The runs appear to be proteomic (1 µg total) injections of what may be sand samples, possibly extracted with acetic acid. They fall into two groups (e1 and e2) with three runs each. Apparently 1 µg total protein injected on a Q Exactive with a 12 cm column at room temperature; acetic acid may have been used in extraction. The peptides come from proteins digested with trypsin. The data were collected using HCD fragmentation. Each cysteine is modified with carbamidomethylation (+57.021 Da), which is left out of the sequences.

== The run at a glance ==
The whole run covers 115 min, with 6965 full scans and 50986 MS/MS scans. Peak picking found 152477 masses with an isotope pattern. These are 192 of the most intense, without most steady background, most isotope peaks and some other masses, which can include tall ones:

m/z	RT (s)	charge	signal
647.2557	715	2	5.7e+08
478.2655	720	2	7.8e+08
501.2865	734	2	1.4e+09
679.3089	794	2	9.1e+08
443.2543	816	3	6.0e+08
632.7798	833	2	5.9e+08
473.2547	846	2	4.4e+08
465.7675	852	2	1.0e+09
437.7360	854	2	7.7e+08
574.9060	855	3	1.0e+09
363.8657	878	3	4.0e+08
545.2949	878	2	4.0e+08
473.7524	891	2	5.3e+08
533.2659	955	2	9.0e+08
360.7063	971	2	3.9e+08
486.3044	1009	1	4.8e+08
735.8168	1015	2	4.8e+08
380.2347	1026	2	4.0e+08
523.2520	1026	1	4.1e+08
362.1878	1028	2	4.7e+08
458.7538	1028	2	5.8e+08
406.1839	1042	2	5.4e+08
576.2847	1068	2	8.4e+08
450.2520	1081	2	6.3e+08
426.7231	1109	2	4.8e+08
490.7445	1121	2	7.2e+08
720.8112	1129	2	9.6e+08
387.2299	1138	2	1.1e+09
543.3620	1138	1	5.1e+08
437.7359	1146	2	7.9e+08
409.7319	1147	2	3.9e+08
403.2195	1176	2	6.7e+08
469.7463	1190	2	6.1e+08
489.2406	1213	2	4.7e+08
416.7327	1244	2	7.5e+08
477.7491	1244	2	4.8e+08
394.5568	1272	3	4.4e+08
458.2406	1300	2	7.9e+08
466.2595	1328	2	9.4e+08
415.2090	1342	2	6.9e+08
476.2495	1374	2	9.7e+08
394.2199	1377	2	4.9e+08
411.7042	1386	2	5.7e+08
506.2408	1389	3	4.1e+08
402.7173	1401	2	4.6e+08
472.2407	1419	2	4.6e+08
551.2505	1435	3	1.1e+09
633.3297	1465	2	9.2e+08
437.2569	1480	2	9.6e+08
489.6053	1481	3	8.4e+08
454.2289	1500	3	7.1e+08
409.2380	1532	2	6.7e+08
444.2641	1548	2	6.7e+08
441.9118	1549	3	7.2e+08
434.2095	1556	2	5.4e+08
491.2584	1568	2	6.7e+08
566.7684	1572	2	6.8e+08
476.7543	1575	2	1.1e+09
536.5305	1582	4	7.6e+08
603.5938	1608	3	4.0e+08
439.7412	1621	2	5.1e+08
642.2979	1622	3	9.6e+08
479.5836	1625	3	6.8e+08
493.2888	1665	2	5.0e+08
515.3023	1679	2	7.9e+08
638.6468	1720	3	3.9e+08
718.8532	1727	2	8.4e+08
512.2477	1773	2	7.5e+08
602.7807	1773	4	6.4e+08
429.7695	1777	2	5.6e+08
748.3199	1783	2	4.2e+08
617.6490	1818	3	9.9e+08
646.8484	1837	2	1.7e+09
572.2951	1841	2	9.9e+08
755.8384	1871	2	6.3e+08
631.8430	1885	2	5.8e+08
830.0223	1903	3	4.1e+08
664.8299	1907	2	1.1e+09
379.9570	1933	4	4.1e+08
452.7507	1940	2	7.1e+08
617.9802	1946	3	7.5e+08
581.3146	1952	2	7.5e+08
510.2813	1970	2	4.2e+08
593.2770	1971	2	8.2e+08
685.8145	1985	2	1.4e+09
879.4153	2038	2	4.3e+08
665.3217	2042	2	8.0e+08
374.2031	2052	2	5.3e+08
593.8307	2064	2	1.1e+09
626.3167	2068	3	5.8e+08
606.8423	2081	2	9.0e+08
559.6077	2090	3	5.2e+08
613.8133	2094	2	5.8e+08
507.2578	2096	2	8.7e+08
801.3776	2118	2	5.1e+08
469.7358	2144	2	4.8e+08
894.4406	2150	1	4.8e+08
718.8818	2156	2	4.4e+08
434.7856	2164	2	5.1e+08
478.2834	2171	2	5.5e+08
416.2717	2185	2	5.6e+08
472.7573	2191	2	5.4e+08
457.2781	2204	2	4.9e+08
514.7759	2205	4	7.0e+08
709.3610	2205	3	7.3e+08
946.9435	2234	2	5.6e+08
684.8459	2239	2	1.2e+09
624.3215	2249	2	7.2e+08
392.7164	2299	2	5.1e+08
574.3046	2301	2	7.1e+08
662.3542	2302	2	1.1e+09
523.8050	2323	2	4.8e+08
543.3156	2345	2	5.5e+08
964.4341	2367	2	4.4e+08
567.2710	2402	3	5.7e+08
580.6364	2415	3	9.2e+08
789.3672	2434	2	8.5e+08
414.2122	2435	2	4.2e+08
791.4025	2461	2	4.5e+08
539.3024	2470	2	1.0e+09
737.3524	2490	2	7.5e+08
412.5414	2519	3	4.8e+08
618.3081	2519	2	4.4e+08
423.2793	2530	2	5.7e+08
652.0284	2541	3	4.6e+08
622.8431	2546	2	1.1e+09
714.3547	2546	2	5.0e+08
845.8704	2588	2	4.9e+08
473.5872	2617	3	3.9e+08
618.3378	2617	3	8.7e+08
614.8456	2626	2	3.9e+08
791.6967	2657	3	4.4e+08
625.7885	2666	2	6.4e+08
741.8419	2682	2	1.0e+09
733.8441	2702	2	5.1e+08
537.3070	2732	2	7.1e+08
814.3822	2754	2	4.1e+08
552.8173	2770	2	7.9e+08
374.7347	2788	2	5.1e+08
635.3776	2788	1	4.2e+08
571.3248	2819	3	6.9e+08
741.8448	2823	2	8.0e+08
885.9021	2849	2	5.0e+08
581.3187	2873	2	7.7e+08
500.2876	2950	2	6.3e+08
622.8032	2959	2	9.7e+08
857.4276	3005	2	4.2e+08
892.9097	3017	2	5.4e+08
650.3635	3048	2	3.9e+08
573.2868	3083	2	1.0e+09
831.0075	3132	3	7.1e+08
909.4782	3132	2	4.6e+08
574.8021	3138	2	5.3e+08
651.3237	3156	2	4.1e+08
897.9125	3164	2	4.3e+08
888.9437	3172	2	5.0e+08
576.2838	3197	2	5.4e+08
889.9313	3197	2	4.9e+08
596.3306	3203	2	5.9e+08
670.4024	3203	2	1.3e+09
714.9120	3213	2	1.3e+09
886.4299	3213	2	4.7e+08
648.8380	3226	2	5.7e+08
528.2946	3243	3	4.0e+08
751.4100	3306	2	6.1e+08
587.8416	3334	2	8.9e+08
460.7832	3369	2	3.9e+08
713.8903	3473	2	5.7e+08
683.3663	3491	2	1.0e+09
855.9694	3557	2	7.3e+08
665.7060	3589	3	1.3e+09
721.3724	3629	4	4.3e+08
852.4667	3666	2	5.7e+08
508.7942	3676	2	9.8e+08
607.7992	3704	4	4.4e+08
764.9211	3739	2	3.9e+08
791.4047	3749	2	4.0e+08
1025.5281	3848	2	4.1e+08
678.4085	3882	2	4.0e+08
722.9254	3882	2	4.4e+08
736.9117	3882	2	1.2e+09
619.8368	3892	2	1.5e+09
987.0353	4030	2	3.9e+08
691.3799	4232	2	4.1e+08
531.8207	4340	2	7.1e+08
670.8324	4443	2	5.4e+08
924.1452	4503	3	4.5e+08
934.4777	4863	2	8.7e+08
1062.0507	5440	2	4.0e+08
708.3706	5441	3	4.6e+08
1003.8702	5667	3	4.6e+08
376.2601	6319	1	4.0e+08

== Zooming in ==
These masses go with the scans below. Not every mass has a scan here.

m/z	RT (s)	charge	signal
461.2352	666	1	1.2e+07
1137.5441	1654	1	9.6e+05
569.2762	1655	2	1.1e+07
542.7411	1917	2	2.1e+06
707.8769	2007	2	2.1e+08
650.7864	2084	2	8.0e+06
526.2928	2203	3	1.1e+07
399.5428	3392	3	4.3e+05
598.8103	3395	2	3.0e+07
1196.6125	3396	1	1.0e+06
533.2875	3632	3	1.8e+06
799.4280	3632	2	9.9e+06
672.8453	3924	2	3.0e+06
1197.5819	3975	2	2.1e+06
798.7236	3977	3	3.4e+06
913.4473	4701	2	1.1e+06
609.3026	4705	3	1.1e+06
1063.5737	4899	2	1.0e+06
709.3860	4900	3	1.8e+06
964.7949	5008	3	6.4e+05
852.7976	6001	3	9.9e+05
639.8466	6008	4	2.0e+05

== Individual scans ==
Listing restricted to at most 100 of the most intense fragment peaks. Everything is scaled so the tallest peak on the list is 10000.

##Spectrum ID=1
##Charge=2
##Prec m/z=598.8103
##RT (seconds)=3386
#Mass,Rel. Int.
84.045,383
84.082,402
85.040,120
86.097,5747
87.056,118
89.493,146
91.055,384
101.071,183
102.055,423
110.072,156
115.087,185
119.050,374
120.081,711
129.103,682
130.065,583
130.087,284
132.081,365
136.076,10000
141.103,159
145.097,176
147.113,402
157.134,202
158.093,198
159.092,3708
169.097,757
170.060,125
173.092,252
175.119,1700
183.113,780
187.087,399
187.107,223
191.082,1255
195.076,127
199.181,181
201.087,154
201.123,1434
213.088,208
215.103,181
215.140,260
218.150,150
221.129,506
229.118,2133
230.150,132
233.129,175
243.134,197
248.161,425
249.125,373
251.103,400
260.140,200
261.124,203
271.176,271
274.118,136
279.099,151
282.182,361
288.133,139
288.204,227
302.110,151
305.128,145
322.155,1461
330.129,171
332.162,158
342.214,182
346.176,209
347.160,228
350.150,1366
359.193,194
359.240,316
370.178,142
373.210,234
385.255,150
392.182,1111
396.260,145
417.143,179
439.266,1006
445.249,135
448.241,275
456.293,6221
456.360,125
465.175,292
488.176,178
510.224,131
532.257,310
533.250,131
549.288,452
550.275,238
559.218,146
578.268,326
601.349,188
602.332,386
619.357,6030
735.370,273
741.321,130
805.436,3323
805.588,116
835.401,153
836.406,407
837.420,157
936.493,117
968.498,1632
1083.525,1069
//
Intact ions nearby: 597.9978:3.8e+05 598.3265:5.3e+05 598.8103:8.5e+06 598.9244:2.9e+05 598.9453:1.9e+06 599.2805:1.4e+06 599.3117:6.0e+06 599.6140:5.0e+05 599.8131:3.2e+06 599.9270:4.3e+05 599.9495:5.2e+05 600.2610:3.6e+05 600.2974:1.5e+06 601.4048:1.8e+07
Proposed sequence: LDYWYPAIR (prob. 99%)
Annotation: 136.076 is Y immonium, 456.293 is y(4), 619.357 is y(5), 86.097 is L/I immonium, 159.092 is W immonium, 805.436 is y(6), 229.118 is b(2), 175.119 is y(1), 968.498 is y(7), 322.155 is internal YW-CO, 201.123 is a(2), 350.150 is internal YW, 392.182 is b(3), 1083.525 is y(8), 439.266 is y(4)-NH3, 169.097 is internal PA, 251.103 is internal DY-CO, 602.332 is y(5)-NH3, 282.182 is internal PAI, 359.240 is y(3), 465.175 is internal DYW, 271.176 is y(2)-NH3, 288.204 is y(2), 261.124 is internal YP, 158.093 is y(1)-NH3, 342.214 is y(3)-NH3, 233.129 is internal YP-CO, 141.103 is internal PA-CO, 332.162 is internal YPA, 279.099 is internal DY, 741.321 is b(5)
Probable co-eluting peptide: VDDWAAETATWTAETK [z=3] - 147.113 is y(1), 215.103 is b(2), 248.161 is y(2), 330.129 is b(3), 448.241 is y(4), 549.288 is y(5), 735.370 is y(6)

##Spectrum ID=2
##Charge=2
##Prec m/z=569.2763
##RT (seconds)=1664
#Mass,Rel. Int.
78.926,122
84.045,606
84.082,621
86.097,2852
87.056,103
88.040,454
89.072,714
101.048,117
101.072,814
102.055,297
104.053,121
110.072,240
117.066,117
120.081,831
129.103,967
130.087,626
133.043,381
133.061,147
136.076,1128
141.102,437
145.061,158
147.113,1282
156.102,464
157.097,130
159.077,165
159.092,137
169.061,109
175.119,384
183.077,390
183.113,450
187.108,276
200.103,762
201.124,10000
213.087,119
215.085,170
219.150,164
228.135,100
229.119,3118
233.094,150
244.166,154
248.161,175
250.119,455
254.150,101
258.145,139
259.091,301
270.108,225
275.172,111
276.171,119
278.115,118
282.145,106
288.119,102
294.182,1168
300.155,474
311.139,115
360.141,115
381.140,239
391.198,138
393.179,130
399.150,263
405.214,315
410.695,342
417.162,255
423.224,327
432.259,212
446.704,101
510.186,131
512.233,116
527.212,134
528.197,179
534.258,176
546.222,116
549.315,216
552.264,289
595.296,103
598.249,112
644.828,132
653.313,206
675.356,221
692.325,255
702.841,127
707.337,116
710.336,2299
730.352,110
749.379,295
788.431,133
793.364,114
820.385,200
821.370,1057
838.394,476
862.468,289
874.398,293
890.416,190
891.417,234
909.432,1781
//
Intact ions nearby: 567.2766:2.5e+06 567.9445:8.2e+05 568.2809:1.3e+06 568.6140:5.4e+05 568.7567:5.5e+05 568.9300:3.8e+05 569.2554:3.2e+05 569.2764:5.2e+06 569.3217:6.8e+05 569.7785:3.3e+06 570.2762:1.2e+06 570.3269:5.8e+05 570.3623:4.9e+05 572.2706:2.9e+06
Proposed sequence: DIAQGTEEFK (prob. 99%)
Annotation: 201.124 is a(2), 229.119 is b(2), 86.097 is L/I immonium, 710.336 is y(6), 909.432 is y(8), 147.113 is y(1), 294.182 is y(2), 821.370 is y(7)-NH3, 129.103 is y(1)-H2O, 120.081 is F immonium, 101.072 is Q immonium, 200.103 is internal AQ, 130.087 is y(1)-NH3, 84.082 is K-NH3 immonium, 84.045 is E-H2O immonium, 838.394 is y(7), 300.155 is b(3), 88.040 is a(1), 410.695 is y(7)-H2O++, 423.224 is y(3), 405.214 is y(3)-H2O, 259.091 is internal EE, 102.055 is E immonium, 552.264 is y(4), 417.162 is internal GTEE, 692.325 is y(6)-H2O, 891.417 is y(8)-H2O, 270.108 is internal GTE-H2O, 653.313 is y(5), 820.385 is y(7)-H2O, 534.258 is y(4)-H2O, 159.077 is internal GT, 276.171 is y(2)-H2O, 360.141 is internal TEE, 282.145 is b(3)-H2O, 288.119 is internal GTE, 446.704 is y(8)-NH3++

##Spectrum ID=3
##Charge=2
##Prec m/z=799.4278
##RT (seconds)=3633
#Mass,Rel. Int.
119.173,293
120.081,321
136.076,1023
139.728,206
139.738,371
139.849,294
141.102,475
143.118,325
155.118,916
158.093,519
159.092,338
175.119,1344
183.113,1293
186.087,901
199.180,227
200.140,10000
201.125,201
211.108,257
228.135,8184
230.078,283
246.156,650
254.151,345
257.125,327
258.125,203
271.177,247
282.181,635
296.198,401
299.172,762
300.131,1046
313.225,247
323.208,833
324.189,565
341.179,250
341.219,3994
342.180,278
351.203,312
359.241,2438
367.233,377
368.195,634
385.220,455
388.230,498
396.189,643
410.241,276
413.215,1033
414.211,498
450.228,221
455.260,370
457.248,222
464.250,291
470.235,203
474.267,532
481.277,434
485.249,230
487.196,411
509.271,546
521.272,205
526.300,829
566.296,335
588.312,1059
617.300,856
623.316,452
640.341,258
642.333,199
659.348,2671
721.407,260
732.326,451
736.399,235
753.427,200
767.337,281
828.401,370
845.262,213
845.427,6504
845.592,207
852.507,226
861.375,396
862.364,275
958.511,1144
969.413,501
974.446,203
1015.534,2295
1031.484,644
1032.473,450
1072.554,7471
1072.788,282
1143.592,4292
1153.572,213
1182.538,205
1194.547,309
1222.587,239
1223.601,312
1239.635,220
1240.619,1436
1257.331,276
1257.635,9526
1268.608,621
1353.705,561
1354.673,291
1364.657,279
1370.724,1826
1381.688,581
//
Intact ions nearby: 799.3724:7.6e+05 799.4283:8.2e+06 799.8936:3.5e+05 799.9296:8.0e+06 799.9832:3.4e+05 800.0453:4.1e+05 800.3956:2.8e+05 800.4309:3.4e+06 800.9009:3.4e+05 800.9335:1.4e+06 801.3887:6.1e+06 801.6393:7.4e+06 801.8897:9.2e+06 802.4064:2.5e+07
Proposed sequence: NLINAGGIWANDIAR (prob. 99%)
Annotation: 200.140 is a(2), 1257.635 is y(12), 228.135 is b(2), 1072.554 is y(10), 845.427 is y(7), 1143.592 is y(11), 341.219 is b(3), 659.348 is y(6), 359.241 is y(3), 1015.534 is y(9), 1370.724 is y(13), 1240.619 is y(12)-NH3, 175.119 is y(1), 958.511 is y(8), 588.312 is y(5), 300.131 is internal NAGG, 186.087 is internal NA, 323.208 is b(3)-H2O, 526.300 is b(5), 299.172 is internal INA, 246.156 is y(2), 324.189 is b(3)-NH3, 1353.705 is y(13)-NH3, 509.271 is b(5)-NH3, 474.267 is y(4), 158.093 is y(1)-NH3, 414.211 is y(7)-H2O++, 623.316 is b(7)-NH3, 487.196 is internal WAND, 828.401 is y(7)-NH3, 455.260 is b(4), 159.092 is W immonium, 566.296 is b(6)-NH3, 1223.601 is b(12)-NH3 iso1, 230.078 is internal ND, 640.341 is b(7), 211.108 is b(2)-NH3, 313.225 is a(3), 1222.587 is b(12)-NH3, 736.399 is b(8)-NH3, 485.249 is internal IWAN, 258.125 is internal WA, 753.427 is b(8)

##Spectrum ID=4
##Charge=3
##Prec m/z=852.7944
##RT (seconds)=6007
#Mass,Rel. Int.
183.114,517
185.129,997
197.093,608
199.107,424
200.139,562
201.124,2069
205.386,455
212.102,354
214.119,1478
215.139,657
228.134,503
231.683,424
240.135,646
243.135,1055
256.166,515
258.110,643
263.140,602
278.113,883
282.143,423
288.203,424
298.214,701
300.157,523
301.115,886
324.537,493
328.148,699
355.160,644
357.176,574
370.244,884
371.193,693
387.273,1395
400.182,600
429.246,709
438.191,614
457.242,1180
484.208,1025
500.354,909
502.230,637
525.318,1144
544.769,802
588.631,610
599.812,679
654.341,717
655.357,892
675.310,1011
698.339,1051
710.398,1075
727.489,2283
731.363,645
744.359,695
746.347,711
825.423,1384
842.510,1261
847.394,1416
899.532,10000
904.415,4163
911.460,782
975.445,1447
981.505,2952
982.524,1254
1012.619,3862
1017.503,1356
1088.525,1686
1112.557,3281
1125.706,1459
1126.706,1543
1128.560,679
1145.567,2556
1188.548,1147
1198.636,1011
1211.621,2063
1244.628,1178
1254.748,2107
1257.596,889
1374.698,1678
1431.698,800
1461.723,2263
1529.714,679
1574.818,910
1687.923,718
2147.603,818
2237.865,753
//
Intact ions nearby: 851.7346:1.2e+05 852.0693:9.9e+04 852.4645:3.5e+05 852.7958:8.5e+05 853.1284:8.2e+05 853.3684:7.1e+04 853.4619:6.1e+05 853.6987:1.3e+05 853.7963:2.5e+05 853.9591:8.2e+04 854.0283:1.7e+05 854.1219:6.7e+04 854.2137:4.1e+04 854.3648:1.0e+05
Proposed sequence: TVGNEIALALLSYVMGVDNAHQLK (prob. 90%)
Annotation: 1112.557 is y(10), 981.505 is y(9), 1461.723 is y(13), 201.124 is b(2), 1211.621 is y(11), 1374.698 is y(12), 825.423 is y(7), 525.318 is y(4), 710.398 is y(6), 484.208 is b(5)-NH3, 1574.818 is y(14), 301.115 is internal GNE, 370.244 is y(3)-H2O, 298.214 is internal IAL, 240.135 is b(3)-H2O, 731.363 is y(13)++, 355.160 is b(4)-NH3, 400.182 is internal VGNE, 357.176 is internal NEI, 183.114 is b(2)-H2O, 256.166 is internal ALA
Probable co-eluting peptide: VNPTELEQYNIEILGDNLIVIR [z=3] - 214.119 is b(2), 288.203 is y(2), 387.273 is y(3), 500.354 is y(4), 727.489 is y(6), 842.510 is y(7), 899.532 is y(8), 1012.619 is y(9), 1125.706 is y(10), 1254.748 is y(11)

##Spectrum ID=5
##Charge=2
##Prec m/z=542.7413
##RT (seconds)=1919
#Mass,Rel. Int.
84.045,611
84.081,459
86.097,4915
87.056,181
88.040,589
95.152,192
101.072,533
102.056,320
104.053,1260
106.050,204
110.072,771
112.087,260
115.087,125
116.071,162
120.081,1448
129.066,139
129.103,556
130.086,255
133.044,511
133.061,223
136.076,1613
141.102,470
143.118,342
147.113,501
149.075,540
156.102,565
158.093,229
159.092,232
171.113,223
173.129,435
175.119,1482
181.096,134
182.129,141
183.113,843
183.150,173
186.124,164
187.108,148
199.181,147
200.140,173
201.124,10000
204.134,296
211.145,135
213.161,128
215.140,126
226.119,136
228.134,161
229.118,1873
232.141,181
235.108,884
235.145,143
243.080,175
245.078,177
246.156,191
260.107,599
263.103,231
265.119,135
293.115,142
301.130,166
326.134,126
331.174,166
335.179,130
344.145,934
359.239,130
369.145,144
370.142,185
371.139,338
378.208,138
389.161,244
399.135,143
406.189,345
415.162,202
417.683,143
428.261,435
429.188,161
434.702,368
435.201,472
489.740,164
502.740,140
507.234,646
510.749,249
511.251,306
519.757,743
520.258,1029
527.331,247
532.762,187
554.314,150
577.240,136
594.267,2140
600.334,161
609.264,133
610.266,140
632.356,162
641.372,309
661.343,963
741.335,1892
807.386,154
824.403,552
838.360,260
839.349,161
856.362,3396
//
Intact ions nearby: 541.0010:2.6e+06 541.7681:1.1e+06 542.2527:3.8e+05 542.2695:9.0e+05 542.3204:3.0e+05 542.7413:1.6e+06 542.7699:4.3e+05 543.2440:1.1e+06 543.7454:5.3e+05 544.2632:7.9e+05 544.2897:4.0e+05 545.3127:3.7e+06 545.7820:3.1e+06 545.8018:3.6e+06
Proposed sequence: DIDFSTCAR (prob. 99%)
Annotation: 201.124 is a(2), 86.097 is L/I immonium, 856.362 is y(7), 594.267 is y(5), 741.335 is y(6), 229.118 is b(2), 175.119 is y(1), 120.081 is F immonium, 344.145 is b(3), 235.108 is internal FS, 507.234 is y(4), 88.040 is a(1), 133.044 is C(cam) immonium, 406.189 is y(3), 112.087 is R-NH3 immonium, 389.161 is y(3)-NH3, 263.103 is internal DF, 158.093 is y(1)-NH3, 246.156 is y(2), 577.240 is y(5)-NH3, 326.134 is b(3)-H2O

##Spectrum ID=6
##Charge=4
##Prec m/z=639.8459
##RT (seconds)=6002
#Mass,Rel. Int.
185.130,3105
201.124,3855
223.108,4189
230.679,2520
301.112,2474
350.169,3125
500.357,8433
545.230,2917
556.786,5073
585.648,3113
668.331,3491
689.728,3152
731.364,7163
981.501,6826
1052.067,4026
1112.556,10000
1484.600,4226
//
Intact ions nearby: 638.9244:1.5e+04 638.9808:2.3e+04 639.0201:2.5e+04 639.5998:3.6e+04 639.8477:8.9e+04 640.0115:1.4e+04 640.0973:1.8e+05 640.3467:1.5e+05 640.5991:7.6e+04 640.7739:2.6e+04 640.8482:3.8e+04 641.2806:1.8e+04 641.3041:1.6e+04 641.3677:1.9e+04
The same neutral mass as scan 4, in a different charge state and at about the same time. The peaks in common include that scan's b(2), y(10) and y(13)++.
Proposed sequence: TVGNEIALALLSYVMGVDNAHQLK (prob. 60%)
Annotation: 1112.556 is y(10), 731.364 is y(13)++, 556.786 is y(10)++, 201.124 is b(2), 668.331 is b(7)-NH3, 185.130 is internal IA

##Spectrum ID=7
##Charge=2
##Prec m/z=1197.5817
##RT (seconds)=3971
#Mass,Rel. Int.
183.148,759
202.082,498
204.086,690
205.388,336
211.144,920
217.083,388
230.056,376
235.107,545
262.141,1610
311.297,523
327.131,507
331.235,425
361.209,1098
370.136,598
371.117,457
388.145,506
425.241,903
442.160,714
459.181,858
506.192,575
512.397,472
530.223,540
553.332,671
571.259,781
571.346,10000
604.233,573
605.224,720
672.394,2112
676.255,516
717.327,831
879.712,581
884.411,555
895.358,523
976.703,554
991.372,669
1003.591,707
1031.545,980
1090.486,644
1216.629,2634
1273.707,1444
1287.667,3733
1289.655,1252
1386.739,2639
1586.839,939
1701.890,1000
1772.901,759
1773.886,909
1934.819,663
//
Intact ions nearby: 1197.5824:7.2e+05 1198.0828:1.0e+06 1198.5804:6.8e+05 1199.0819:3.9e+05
Proposed sequence: YADNSAADSLVAGQMDLTPLVDK (prob. 99%)
Annotation: 571.346 is y(5), 1287.667 is y(12), 1386.739 is y(13), 1216.629 is y(11), 672.394 is y(6), 262.141 is y(2), 361.209 is y(3), 1701.890 is y(16), 1031.545 is y(9), 1586.839 is y(15), 211.144 is internal PL, 425.241 is internal PLVD, 1772.901 is y(17), 183.148 is internal PL-CO, 605.224 is b(6)-NH3, 553.332 is y(5)-H2O, 604.233 is b(6)-H2O, 235.107 is b(2), 676.255 is b(7)-NH3, 388.145 is internal ADNS, 202.082 is internal NS

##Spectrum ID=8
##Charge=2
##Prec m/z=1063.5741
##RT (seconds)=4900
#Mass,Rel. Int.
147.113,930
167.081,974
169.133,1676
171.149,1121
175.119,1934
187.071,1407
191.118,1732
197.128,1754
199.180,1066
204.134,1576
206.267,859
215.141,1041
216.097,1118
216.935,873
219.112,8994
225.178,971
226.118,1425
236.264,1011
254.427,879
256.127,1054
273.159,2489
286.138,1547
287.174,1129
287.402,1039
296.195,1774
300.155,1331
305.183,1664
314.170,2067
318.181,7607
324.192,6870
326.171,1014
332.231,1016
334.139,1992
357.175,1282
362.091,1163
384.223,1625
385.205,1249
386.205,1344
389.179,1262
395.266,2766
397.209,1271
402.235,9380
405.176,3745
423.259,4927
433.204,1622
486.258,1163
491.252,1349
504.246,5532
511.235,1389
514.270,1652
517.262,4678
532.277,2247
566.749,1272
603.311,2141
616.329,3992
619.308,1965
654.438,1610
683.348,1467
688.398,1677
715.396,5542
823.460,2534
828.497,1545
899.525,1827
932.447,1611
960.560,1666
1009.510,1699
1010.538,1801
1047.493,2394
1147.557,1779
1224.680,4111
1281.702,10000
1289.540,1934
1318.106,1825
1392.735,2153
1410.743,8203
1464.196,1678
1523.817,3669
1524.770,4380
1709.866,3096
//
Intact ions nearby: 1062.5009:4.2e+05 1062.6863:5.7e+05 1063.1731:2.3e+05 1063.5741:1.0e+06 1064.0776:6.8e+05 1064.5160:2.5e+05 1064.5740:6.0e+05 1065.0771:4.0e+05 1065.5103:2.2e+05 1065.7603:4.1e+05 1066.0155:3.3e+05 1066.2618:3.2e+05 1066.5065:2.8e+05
Proposed sequence: FAVVDAIEGPVEAIVVDPTGK (prob. 99%)
Annotation: 1281.702 is y(13), 402.235 is y(4), 219.112 is b(2), 1410.743 is y(14), 318.181 is b(3), 715.396 is y(7), 517.262 is y(5), 1224.680 is y(12), 616.329 is y(6), 1523.817 is y(15), 532.277 is b(5), 1392.735 is y(14)-H2O, 603.311 is b(6), 314.170 is internal VVD, 899.525 is y(9), 1010.538 is y(10)-H2O, 197.128 is internal PV, 191.118 is a(2), 169.133 is internal PV-CO, 305.183 is y(3), 514.270 is b(5)-H2O, 384.223 is y(4)-H2O, 204.134 is y(2), 286.138 is internal VDA, 187.071 is internal DA, 300.155 is internal DAI, 397.209 is internal IEGP, 385.205 is y(4)-NH3, 287.174 is y(3)-H2O, 256.127 is internal PTG, 326.171 is internal PVE, 147.113 is y(1)

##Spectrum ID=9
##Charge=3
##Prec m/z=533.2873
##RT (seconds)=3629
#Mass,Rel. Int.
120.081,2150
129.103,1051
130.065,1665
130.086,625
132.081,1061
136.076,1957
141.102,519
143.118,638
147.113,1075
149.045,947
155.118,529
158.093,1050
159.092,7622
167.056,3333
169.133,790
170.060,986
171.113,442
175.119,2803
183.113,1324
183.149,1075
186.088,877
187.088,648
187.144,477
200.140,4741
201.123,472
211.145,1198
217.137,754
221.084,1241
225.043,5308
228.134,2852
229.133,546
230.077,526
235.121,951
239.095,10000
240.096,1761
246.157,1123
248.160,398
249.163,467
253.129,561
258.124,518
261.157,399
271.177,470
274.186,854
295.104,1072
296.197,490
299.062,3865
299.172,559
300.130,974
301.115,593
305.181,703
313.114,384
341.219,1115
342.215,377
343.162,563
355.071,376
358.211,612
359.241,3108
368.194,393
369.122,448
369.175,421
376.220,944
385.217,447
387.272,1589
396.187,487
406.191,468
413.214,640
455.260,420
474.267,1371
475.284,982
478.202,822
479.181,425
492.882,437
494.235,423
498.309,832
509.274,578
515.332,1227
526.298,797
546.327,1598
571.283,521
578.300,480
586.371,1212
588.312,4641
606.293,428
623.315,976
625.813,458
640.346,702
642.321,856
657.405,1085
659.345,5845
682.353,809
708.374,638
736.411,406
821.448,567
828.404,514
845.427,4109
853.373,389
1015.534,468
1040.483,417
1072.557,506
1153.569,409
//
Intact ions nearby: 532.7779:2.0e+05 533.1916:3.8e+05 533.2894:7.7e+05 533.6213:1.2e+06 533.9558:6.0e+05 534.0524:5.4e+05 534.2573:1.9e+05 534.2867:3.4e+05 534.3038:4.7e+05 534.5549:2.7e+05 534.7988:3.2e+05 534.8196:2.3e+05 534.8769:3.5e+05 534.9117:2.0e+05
Same neutral mass as scan 3, in a different charge state and at about the same time. Recurring here: that scan's y(2), y(3), y(4), y(5), y(6), y(7), y(9) and y(10).
Proposed sequence: NLINAGGIWANDIAR (prob. 99%)
Annotation: 159.092 is W immonium, 659.345 is y(6), 200.140 is a(2), 588.312 is y(5), 845.427 is y(7), 359.241 is y(3), 228.134 is b(2), 175.119 is y(1), 474.267 is y(4), 246.157 is y(2), 341.219 is b(3), 158.093 is y(1)-NH3, 623.315 is b(7)-NH3, 300.130 is internal NAGG, 186.088 is internal AGG, 642.321 is y(6)-NH3, 526.298 is b(5), 640.346 is b(7), 301.115 is internal AND, 509.274 is b(5)-NH3, 343.162 is internal NDI, 299.172 is internal INA, 229.133 is y(2)-NH3, 571.283 is y(5)-NH3, 828.404 is y(7)-NH3, 1072.557 is y(10), 1015.534 is y(9), 455.260 is b(4), 342.215 is y(3)-NH3
Probable co-eluting peptide: IPIFSASGLPHNEIAAQIVR [z=4] - 211.145 is b(2), 274.186 is y(2), 387.272 is y(3), 515.332 is y(4), 586.371 is y(5), 657.405 is y(6)

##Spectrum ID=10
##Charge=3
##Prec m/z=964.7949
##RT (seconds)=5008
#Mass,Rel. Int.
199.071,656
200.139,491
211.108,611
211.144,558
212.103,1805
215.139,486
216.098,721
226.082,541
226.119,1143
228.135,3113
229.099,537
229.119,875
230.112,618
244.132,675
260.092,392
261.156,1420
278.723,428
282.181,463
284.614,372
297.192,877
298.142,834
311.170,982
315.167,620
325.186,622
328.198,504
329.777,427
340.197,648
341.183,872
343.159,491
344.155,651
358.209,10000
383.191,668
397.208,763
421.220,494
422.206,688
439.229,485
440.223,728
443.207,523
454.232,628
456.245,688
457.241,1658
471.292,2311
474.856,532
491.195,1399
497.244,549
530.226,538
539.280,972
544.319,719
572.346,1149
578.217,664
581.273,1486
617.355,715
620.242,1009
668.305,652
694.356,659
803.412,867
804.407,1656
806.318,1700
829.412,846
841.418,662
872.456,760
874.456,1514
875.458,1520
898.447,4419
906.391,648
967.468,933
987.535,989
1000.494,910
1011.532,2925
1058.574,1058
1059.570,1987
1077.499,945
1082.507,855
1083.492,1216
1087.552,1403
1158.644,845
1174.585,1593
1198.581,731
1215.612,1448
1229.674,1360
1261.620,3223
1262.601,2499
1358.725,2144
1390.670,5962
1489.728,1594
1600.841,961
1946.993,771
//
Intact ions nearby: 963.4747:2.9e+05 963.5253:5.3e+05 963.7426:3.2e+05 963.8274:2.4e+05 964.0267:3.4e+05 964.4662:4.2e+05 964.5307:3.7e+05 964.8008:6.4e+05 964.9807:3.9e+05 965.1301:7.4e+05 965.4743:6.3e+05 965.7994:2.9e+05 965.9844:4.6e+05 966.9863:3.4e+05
Proposed sequence: LNTQPMFDEWVESVQSQNWTLPNK via the M+1 peak (prob. 90%)
Annotation: 358.209 is y(3), 228.135 is b(2), 471.292 is y(4), 806.318 is internal PMFDEW, 457.241 is b(4), 1215.612 is y(10), 261.156 is y(2), 1087.552 is y(9), 491.195 is internal PMFD, 572.346 is y(5), 620.242 is internal PMFDE, 311.170 is b(3)-H2O, 341.183 is y(3)-NH3, 872.456 is y(7), 1198.581 is y(10)-NH3, 244.132 is y(2)-NH3, 668.305 is b(6)-NH3, 344.155 is internal NTQ, 340.197 is y(3)-H2O, 325.186 is internal LPN, 315.167 is internal SVQ, 211.108 is b(2)-NH3, 530.226 is internal DEWV, 200.139 is a(2), 439.229 is b(4)-H2O

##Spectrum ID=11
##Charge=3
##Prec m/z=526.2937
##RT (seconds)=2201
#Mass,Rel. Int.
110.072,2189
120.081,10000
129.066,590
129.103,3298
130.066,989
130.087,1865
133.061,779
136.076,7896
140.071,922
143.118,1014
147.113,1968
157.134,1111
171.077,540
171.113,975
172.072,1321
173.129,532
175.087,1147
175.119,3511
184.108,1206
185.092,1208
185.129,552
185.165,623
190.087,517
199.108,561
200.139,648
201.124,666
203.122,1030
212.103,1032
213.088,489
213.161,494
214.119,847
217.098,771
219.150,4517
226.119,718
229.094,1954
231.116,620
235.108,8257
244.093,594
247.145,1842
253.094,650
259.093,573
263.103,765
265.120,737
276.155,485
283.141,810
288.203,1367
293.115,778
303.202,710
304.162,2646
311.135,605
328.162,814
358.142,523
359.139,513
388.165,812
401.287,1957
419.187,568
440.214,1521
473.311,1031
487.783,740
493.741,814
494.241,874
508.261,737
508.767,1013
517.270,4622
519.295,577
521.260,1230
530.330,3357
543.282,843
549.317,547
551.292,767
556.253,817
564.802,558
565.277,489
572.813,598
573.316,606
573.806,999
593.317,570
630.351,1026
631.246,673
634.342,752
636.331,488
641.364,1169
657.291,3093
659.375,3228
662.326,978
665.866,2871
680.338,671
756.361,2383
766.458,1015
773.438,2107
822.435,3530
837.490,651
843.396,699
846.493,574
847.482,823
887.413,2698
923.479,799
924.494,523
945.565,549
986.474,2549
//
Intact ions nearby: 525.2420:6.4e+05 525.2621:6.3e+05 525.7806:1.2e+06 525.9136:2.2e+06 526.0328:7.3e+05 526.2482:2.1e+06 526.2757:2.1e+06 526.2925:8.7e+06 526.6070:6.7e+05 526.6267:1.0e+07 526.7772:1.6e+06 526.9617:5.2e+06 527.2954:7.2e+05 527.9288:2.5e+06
Proposed sequence: FVAIGDHAGHVGLGVK (prob. 95%)
Annotation: 120.081 is F immonium, 219.150 is a(2), 129.103 is y(1)-H2O, 665.866 is y(14)++, 110.072 is H immonium, 147.113 is y(1), 130.087 is y(1)-NH3, 247.145 is b(2), 473.311 is y(5), 630.351 is y(13)++, 766.458 is y(8), 573.806 is y(12)++, 494.241 is b(10)-H2O++, 487.783 is y(10)++, 303.202 is y(3), 837.490 is y(9), 564.802 is y(12)-H2O++

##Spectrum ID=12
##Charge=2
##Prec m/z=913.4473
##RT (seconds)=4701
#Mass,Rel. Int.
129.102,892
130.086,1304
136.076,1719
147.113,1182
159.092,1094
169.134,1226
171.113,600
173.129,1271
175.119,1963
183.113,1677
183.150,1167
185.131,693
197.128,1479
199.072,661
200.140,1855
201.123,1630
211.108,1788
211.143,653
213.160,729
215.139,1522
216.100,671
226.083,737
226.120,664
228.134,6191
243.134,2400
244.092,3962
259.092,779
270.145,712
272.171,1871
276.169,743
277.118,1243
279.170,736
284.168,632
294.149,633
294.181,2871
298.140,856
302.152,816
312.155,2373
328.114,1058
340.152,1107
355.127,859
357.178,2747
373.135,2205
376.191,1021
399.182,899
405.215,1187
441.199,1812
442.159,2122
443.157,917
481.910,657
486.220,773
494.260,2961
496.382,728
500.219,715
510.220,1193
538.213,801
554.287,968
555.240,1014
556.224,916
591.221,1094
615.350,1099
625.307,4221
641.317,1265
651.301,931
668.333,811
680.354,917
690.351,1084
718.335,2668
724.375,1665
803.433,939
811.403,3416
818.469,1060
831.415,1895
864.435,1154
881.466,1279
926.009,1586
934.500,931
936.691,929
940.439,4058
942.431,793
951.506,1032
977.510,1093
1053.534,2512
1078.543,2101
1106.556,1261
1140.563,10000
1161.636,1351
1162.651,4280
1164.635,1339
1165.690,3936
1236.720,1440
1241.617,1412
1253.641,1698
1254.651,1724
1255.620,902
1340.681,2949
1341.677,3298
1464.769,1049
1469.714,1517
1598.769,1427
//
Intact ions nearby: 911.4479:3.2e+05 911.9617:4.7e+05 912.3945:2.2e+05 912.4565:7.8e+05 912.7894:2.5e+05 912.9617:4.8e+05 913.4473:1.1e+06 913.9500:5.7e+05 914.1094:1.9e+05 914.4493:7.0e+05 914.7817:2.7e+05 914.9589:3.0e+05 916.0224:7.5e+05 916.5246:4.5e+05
Proposed sequence: LNEESISLESVMAEFK (prob. 99%)
Annotation: 1140.563 is y(10), 228.134 is b(2), 625.307 is y(5), 940.439 is y(8), 811.403 is y(7), 1341.677 is y(12) iso1, 494.260 is y(4), 1340.681 is y(12), 294.181 is y(2), 357.178 is b(3), 1053.534 is y(9), 373.135 is internal NEE, 200.140 is a(2), 211.108 is b(2)-NH3, 1254.651 is y(11) iso1, 1253.641 is y(11), 724.375 is y(6), 1469.714 is y(13), 1598.769 is y(14), 130.086 is y(1)-NH3, 405.215 is y(3)-H2O, 147.113 is y(1), 340.152 is b(3)-NH3, 555.240 is b(5)-H2O, 556.224 is b(5)-NH3, 129.102 is y(1)-H2O, 355.127 is internal NEE-H2O, 302.152 is internal VMA, 668.333 is b(6)-H2O, 486.220 is b(4), 276.169 is y(2)-H2O

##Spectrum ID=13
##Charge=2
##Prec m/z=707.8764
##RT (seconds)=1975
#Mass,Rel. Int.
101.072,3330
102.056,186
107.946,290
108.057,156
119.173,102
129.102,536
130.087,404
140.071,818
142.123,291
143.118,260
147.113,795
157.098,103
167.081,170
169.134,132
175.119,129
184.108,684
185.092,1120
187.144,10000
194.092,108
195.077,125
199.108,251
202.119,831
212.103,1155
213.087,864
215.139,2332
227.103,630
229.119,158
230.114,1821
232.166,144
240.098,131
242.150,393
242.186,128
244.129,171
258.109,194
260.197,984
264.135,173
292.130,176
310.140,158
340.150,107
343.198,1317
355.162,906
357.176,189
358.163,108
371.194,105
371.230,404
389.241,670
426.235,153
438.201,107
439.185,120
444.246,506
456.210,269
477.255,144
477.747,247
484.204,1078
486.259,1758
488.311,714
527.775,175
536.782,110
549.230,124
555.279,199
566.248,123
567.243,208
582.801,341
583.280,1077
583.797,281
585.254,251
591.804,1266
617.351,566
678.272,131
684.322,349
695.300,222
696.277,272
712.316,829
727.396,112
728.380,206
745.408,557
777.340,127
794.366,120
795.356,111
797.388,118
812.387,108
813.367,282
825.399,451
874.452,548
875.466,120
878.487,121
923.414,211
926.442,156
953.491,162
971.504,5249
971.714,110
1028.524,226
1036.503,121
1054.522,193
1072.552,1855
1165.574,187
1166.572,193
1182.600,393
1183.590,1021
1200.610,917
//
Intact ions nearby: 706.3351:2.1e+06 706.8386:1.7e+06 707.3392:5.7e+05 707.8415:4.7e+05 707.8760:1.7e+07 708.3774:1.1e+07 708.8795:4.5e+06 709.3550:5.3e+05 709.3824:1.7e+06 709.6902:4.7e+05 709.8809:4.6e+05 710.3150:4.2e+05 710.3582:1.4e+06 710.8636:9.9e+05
Proposed sequence: no peptide assigned

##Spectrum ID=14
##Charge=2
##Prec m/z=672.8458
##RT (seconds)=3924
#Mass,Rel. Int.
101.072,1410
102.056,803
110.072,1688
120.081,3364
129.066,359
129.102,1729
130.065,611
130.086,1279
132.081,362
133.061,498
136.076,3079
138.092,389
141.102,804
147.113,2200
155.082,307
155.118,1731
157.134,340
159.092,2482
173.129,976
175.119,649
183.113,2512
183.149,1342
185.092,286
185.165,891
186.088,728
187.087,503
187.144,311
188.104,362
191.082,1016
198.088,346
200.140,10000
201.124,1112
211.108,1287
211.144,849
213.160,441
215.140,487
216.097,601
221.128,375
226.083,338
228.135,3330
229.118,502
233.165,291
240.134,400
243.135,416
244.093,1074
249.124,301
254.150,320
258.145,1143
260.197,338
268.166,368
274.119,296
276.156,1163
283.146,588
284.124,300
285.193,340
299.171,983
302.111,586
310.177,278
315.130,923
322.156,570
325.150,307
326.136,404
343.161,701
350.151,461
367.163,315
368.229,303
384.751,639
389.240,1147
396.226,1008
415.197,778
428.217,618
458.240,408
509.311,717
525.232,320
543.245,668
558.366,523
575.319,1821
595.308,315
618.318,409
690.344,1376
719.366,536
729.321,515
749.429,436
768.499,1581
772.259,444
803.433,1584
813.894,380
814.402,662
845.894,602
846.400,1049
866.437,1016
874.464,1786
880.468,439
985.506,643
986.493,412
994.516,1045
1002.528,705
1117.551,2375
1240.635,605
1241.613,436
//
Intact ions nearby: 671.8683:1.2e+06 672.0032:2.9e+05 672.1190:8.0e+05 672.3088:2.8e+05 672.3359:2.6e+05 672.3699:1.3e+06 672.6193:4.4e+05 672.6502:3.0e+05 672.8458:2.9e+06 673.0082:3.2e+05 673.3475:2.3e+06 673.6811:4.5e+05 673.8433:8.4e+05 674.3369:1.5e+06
Proposed sequence: NLDQALDWIEK (prob. 99%)
Annotation: 200.140 is a(2), 228.135 is b(2), 159.092 is W immonium, 1117.551 is y(9), 147.113 is y(1), 575.319 is y(4), 874.464 is y(7), 129.102 is y(1)-H2O, 803.433 is y(6), 101.072 is Q immonium, 690.344 is y(5), 211.108 is b(2)-NH3, 130.086 is y(1)-NH3, 276.156 is y(2), 389.240 is y(3), 258.145 is y(2)-H2O, 315.130 is internal DQA, 102.056 is E immonium, 415.197 is internal LDW, 1002.528 is y(8), 343.161 is b(3), 985.506 is y(8)-NH3, 428.217 is internal LDQA, 326.136 is b(3)-NH3, 525.232 is b(5)-NH3, 325.150 is b(3)-H2O

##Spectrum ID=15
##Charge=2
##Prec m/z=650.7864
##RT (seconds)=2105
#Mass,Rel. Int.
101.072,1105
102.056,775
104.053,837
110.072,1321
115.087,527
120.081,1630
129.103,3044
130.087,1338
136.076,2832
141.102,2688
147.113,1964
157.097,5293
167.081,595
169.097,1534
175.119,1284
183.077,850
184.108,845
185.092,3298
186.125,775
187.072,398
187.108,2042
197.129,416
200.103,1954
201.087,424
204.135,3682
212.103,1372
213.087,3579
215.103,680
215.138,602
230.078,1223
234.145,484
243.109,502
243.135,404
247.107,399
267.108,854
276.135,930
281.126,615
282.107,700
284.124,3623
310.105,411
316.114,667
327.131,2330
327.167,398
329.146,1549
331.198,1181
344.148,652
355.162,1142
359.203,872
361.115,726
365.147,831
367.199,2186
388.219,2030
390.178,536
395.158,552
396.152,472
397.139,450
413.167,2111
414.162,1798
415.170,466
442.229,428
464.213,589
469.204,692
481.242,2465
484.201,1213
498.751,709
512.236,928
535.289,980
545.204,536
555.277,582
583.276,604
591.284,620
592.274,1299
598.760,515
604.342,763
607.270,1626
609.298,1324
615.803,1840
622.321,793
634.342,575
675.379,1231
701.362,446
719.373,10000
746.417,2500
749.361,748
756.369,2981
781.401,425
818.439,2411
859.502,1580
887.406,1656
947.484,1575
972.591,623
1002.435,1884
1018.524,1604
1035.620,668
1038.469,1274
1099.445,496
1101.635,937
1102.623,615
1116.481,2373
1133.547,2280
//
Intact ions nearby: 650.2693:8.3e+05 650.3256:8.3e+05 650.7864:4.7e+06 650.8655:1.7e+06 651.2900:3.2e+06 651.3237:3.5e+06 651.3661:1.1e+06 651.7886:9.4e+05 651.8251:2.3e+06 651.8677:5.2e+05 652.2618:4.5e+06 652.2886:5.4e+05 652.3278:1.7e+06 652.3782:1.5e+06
Proposed sequence: SPNDMFQNYGK (prob. 99%)
Annotation: 157.097 is a(2), 204.135 is y(2), 185.092 is b(2), 129.103 is y(1)-H2O, 756.369 is y(6), 136.076 is Y immonium, 481.242 is y(4), 1116.481 is y(9), 327.131 is internal PND, 367.199 is y(3), 187.108 is y(2)-NH3, 147.113 is y(1), 1002.435 is y(8), 414.162 is b(4), 887.406 is y(7), 120.081 is F immonium, 607.270 is y(10)++, 130.087 is y(1)-NH3, 609.298 is y(5), 592.274 is y(5)-NH3, 101.072 is Q immonium, 104.053 is M immonium, 186.125 is y(2)-H2O, 361.115 is internal NDM, 282.107 is b(3)-NH3, 281.126 is b(3)-H2O, 167.081 is b(2)-H2O, 464.213 is y(4)-NH3, 390.178 is internal FQN, 545.204 is b(5), 598.760 is y(10)-NH3++, 1099.445 is y(9)-NH3, 396.152 is b(4)-H2O, 397.139 is b(4)-NH3
Probable co-eluting peptide: APDAEVPSFGPSK [z=2] - 169.097 is b(2), 234.145 is y(2), 284.124 is b(3), 331.198 is y(3), 355.162 is b(4), 388.219 is y(4), 484.201 is b(5), 535.289 is y(5), 583.276 is b(6), 622.321 is y(6), 719.373 is y(7), 818.439 is y(8), 947.484 is y(9), 1018.524 is y(10), 1133.547 is y(11)

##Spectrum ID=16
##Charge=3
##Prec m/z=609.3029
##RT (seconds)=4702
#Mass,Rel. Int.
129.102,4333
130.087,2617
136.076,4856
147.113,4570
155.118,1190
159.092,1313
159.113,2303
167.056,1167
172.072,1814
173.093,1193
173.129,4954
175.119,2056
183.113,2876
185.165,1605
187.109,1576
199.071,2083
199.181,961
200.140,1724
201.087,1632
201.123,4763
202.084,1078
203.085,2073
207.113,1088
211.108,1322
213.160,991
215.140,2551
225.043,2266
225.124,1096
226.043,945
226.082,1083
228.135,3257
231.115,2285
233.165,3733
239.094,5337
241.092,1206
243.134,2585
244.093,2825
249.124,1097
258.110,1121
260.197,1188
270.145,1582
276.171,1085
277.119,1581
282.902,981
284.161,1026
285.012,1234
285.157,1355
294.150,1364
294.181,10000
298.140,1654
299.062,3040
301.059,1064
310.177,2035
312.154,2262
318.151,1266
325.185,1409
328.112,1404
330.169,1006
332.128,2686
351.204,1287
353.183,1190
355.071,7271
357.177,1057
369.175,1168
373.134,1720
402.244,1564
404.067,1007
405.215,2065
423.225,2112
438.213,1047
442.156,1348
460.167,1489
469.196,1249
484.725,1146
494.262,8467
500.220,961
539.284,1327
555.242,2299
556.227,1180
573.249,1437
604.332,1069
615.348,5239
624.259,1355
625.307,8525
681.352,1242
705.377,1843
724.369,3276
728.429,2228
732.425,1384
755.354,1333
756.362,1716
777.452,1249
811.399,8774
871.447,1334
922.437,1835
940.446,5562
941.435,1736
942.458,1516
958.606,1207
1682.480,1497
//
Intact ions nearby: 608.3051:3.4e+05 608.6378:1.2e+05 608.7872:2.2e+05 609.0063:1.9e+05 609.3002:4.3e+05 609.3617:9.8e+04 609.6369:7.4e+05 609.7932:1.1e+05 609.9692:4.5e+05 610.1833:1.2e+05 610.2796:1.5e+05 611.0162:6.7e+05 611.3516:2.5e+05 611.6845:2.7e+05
Same neutral mass as scan 12, in a different charge state and at about the same time. The peaks in common include scan 12's b(3), y(1), y(2), y(4), y(5), y(6), y(7) and y(8).
Proposed sequence: LNEESISLESVMAEFK (prob. 99%)
Annotation: 294.181 is y(2), 811.399 is y(7), 625.307 is y(5), 494.262 is y(4), 940.446 is y(8), 147.113 is y(1), 129.102 is y(1)-H2O, 724.369 is y(6), 228.135 is b(2), 332.128 is internal MAE, 130.087 is y(1)-NH3, 555.242 is b(5)-H2O, 312.154 is internal ESI-H2O, 423.225 is y(3), 405.215 is y(3)-H2O, 922.437 is y(8)-H2O, 200.140 is a(2), 373.134 is internal NEE, 460.167 is internal NEES, 573.249 is b(5), 755.354 is b(7)-H2O, 211.108 is b(2)-NH3, 318.151 is internal SVM, 469.196 is b(4)-NH3, 556.227 is b(5)-NH3, 276.171 is y(2)-H2O, 357.177 is b(3), 330.169 is internal ESI

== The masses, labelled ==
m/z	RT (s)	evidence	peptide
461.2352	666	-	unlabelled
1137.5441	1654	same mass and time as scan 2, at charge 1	DIAQGTEEFK
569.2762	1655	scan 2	DIAQGTEEFK
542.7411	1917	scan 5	DIDFSTCAR
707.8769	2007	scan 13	unlabelled
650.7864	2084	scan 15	SPNDMFQNYGK
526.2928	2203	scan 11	FVAIGDHAGHVGLGVK
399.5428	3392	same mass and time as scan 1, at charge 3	LDYWYPAIR
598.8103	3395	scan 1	LDYWYPAIR
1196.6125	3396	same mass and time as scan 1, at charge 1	LDYWYPAIR
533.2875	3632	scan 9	NLINAGGIWANDIAR
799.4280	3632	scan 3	NLINAGGIWANDIAR
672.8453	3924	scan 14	NLDQALDWIEK
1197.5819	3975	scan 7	YADNSAADSLVAGQMDLTPLVDK
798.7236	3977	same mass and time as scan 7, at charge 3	YADNSAADSLVAGQMDLTPLVDK
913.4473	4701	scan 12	LNEESISLESVMAEFK
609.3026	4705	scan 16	LNEESISLESVMAEFK
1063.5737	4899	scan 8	FAVVDAIEGPVEAIVVDPTGK
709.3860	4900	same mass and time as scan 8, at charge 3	FAVVDAIEGPVEAIVVDPTGK
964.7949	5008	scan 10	LNTQPMFDEWVESVQSQNWTLPNK via the M+1 peak
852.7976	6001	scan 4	TVGNEIALALLSYVMGVDNAHQLK
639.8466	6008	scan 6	TVGNEIALALLSYVMGVDNAHQLK (uncertain)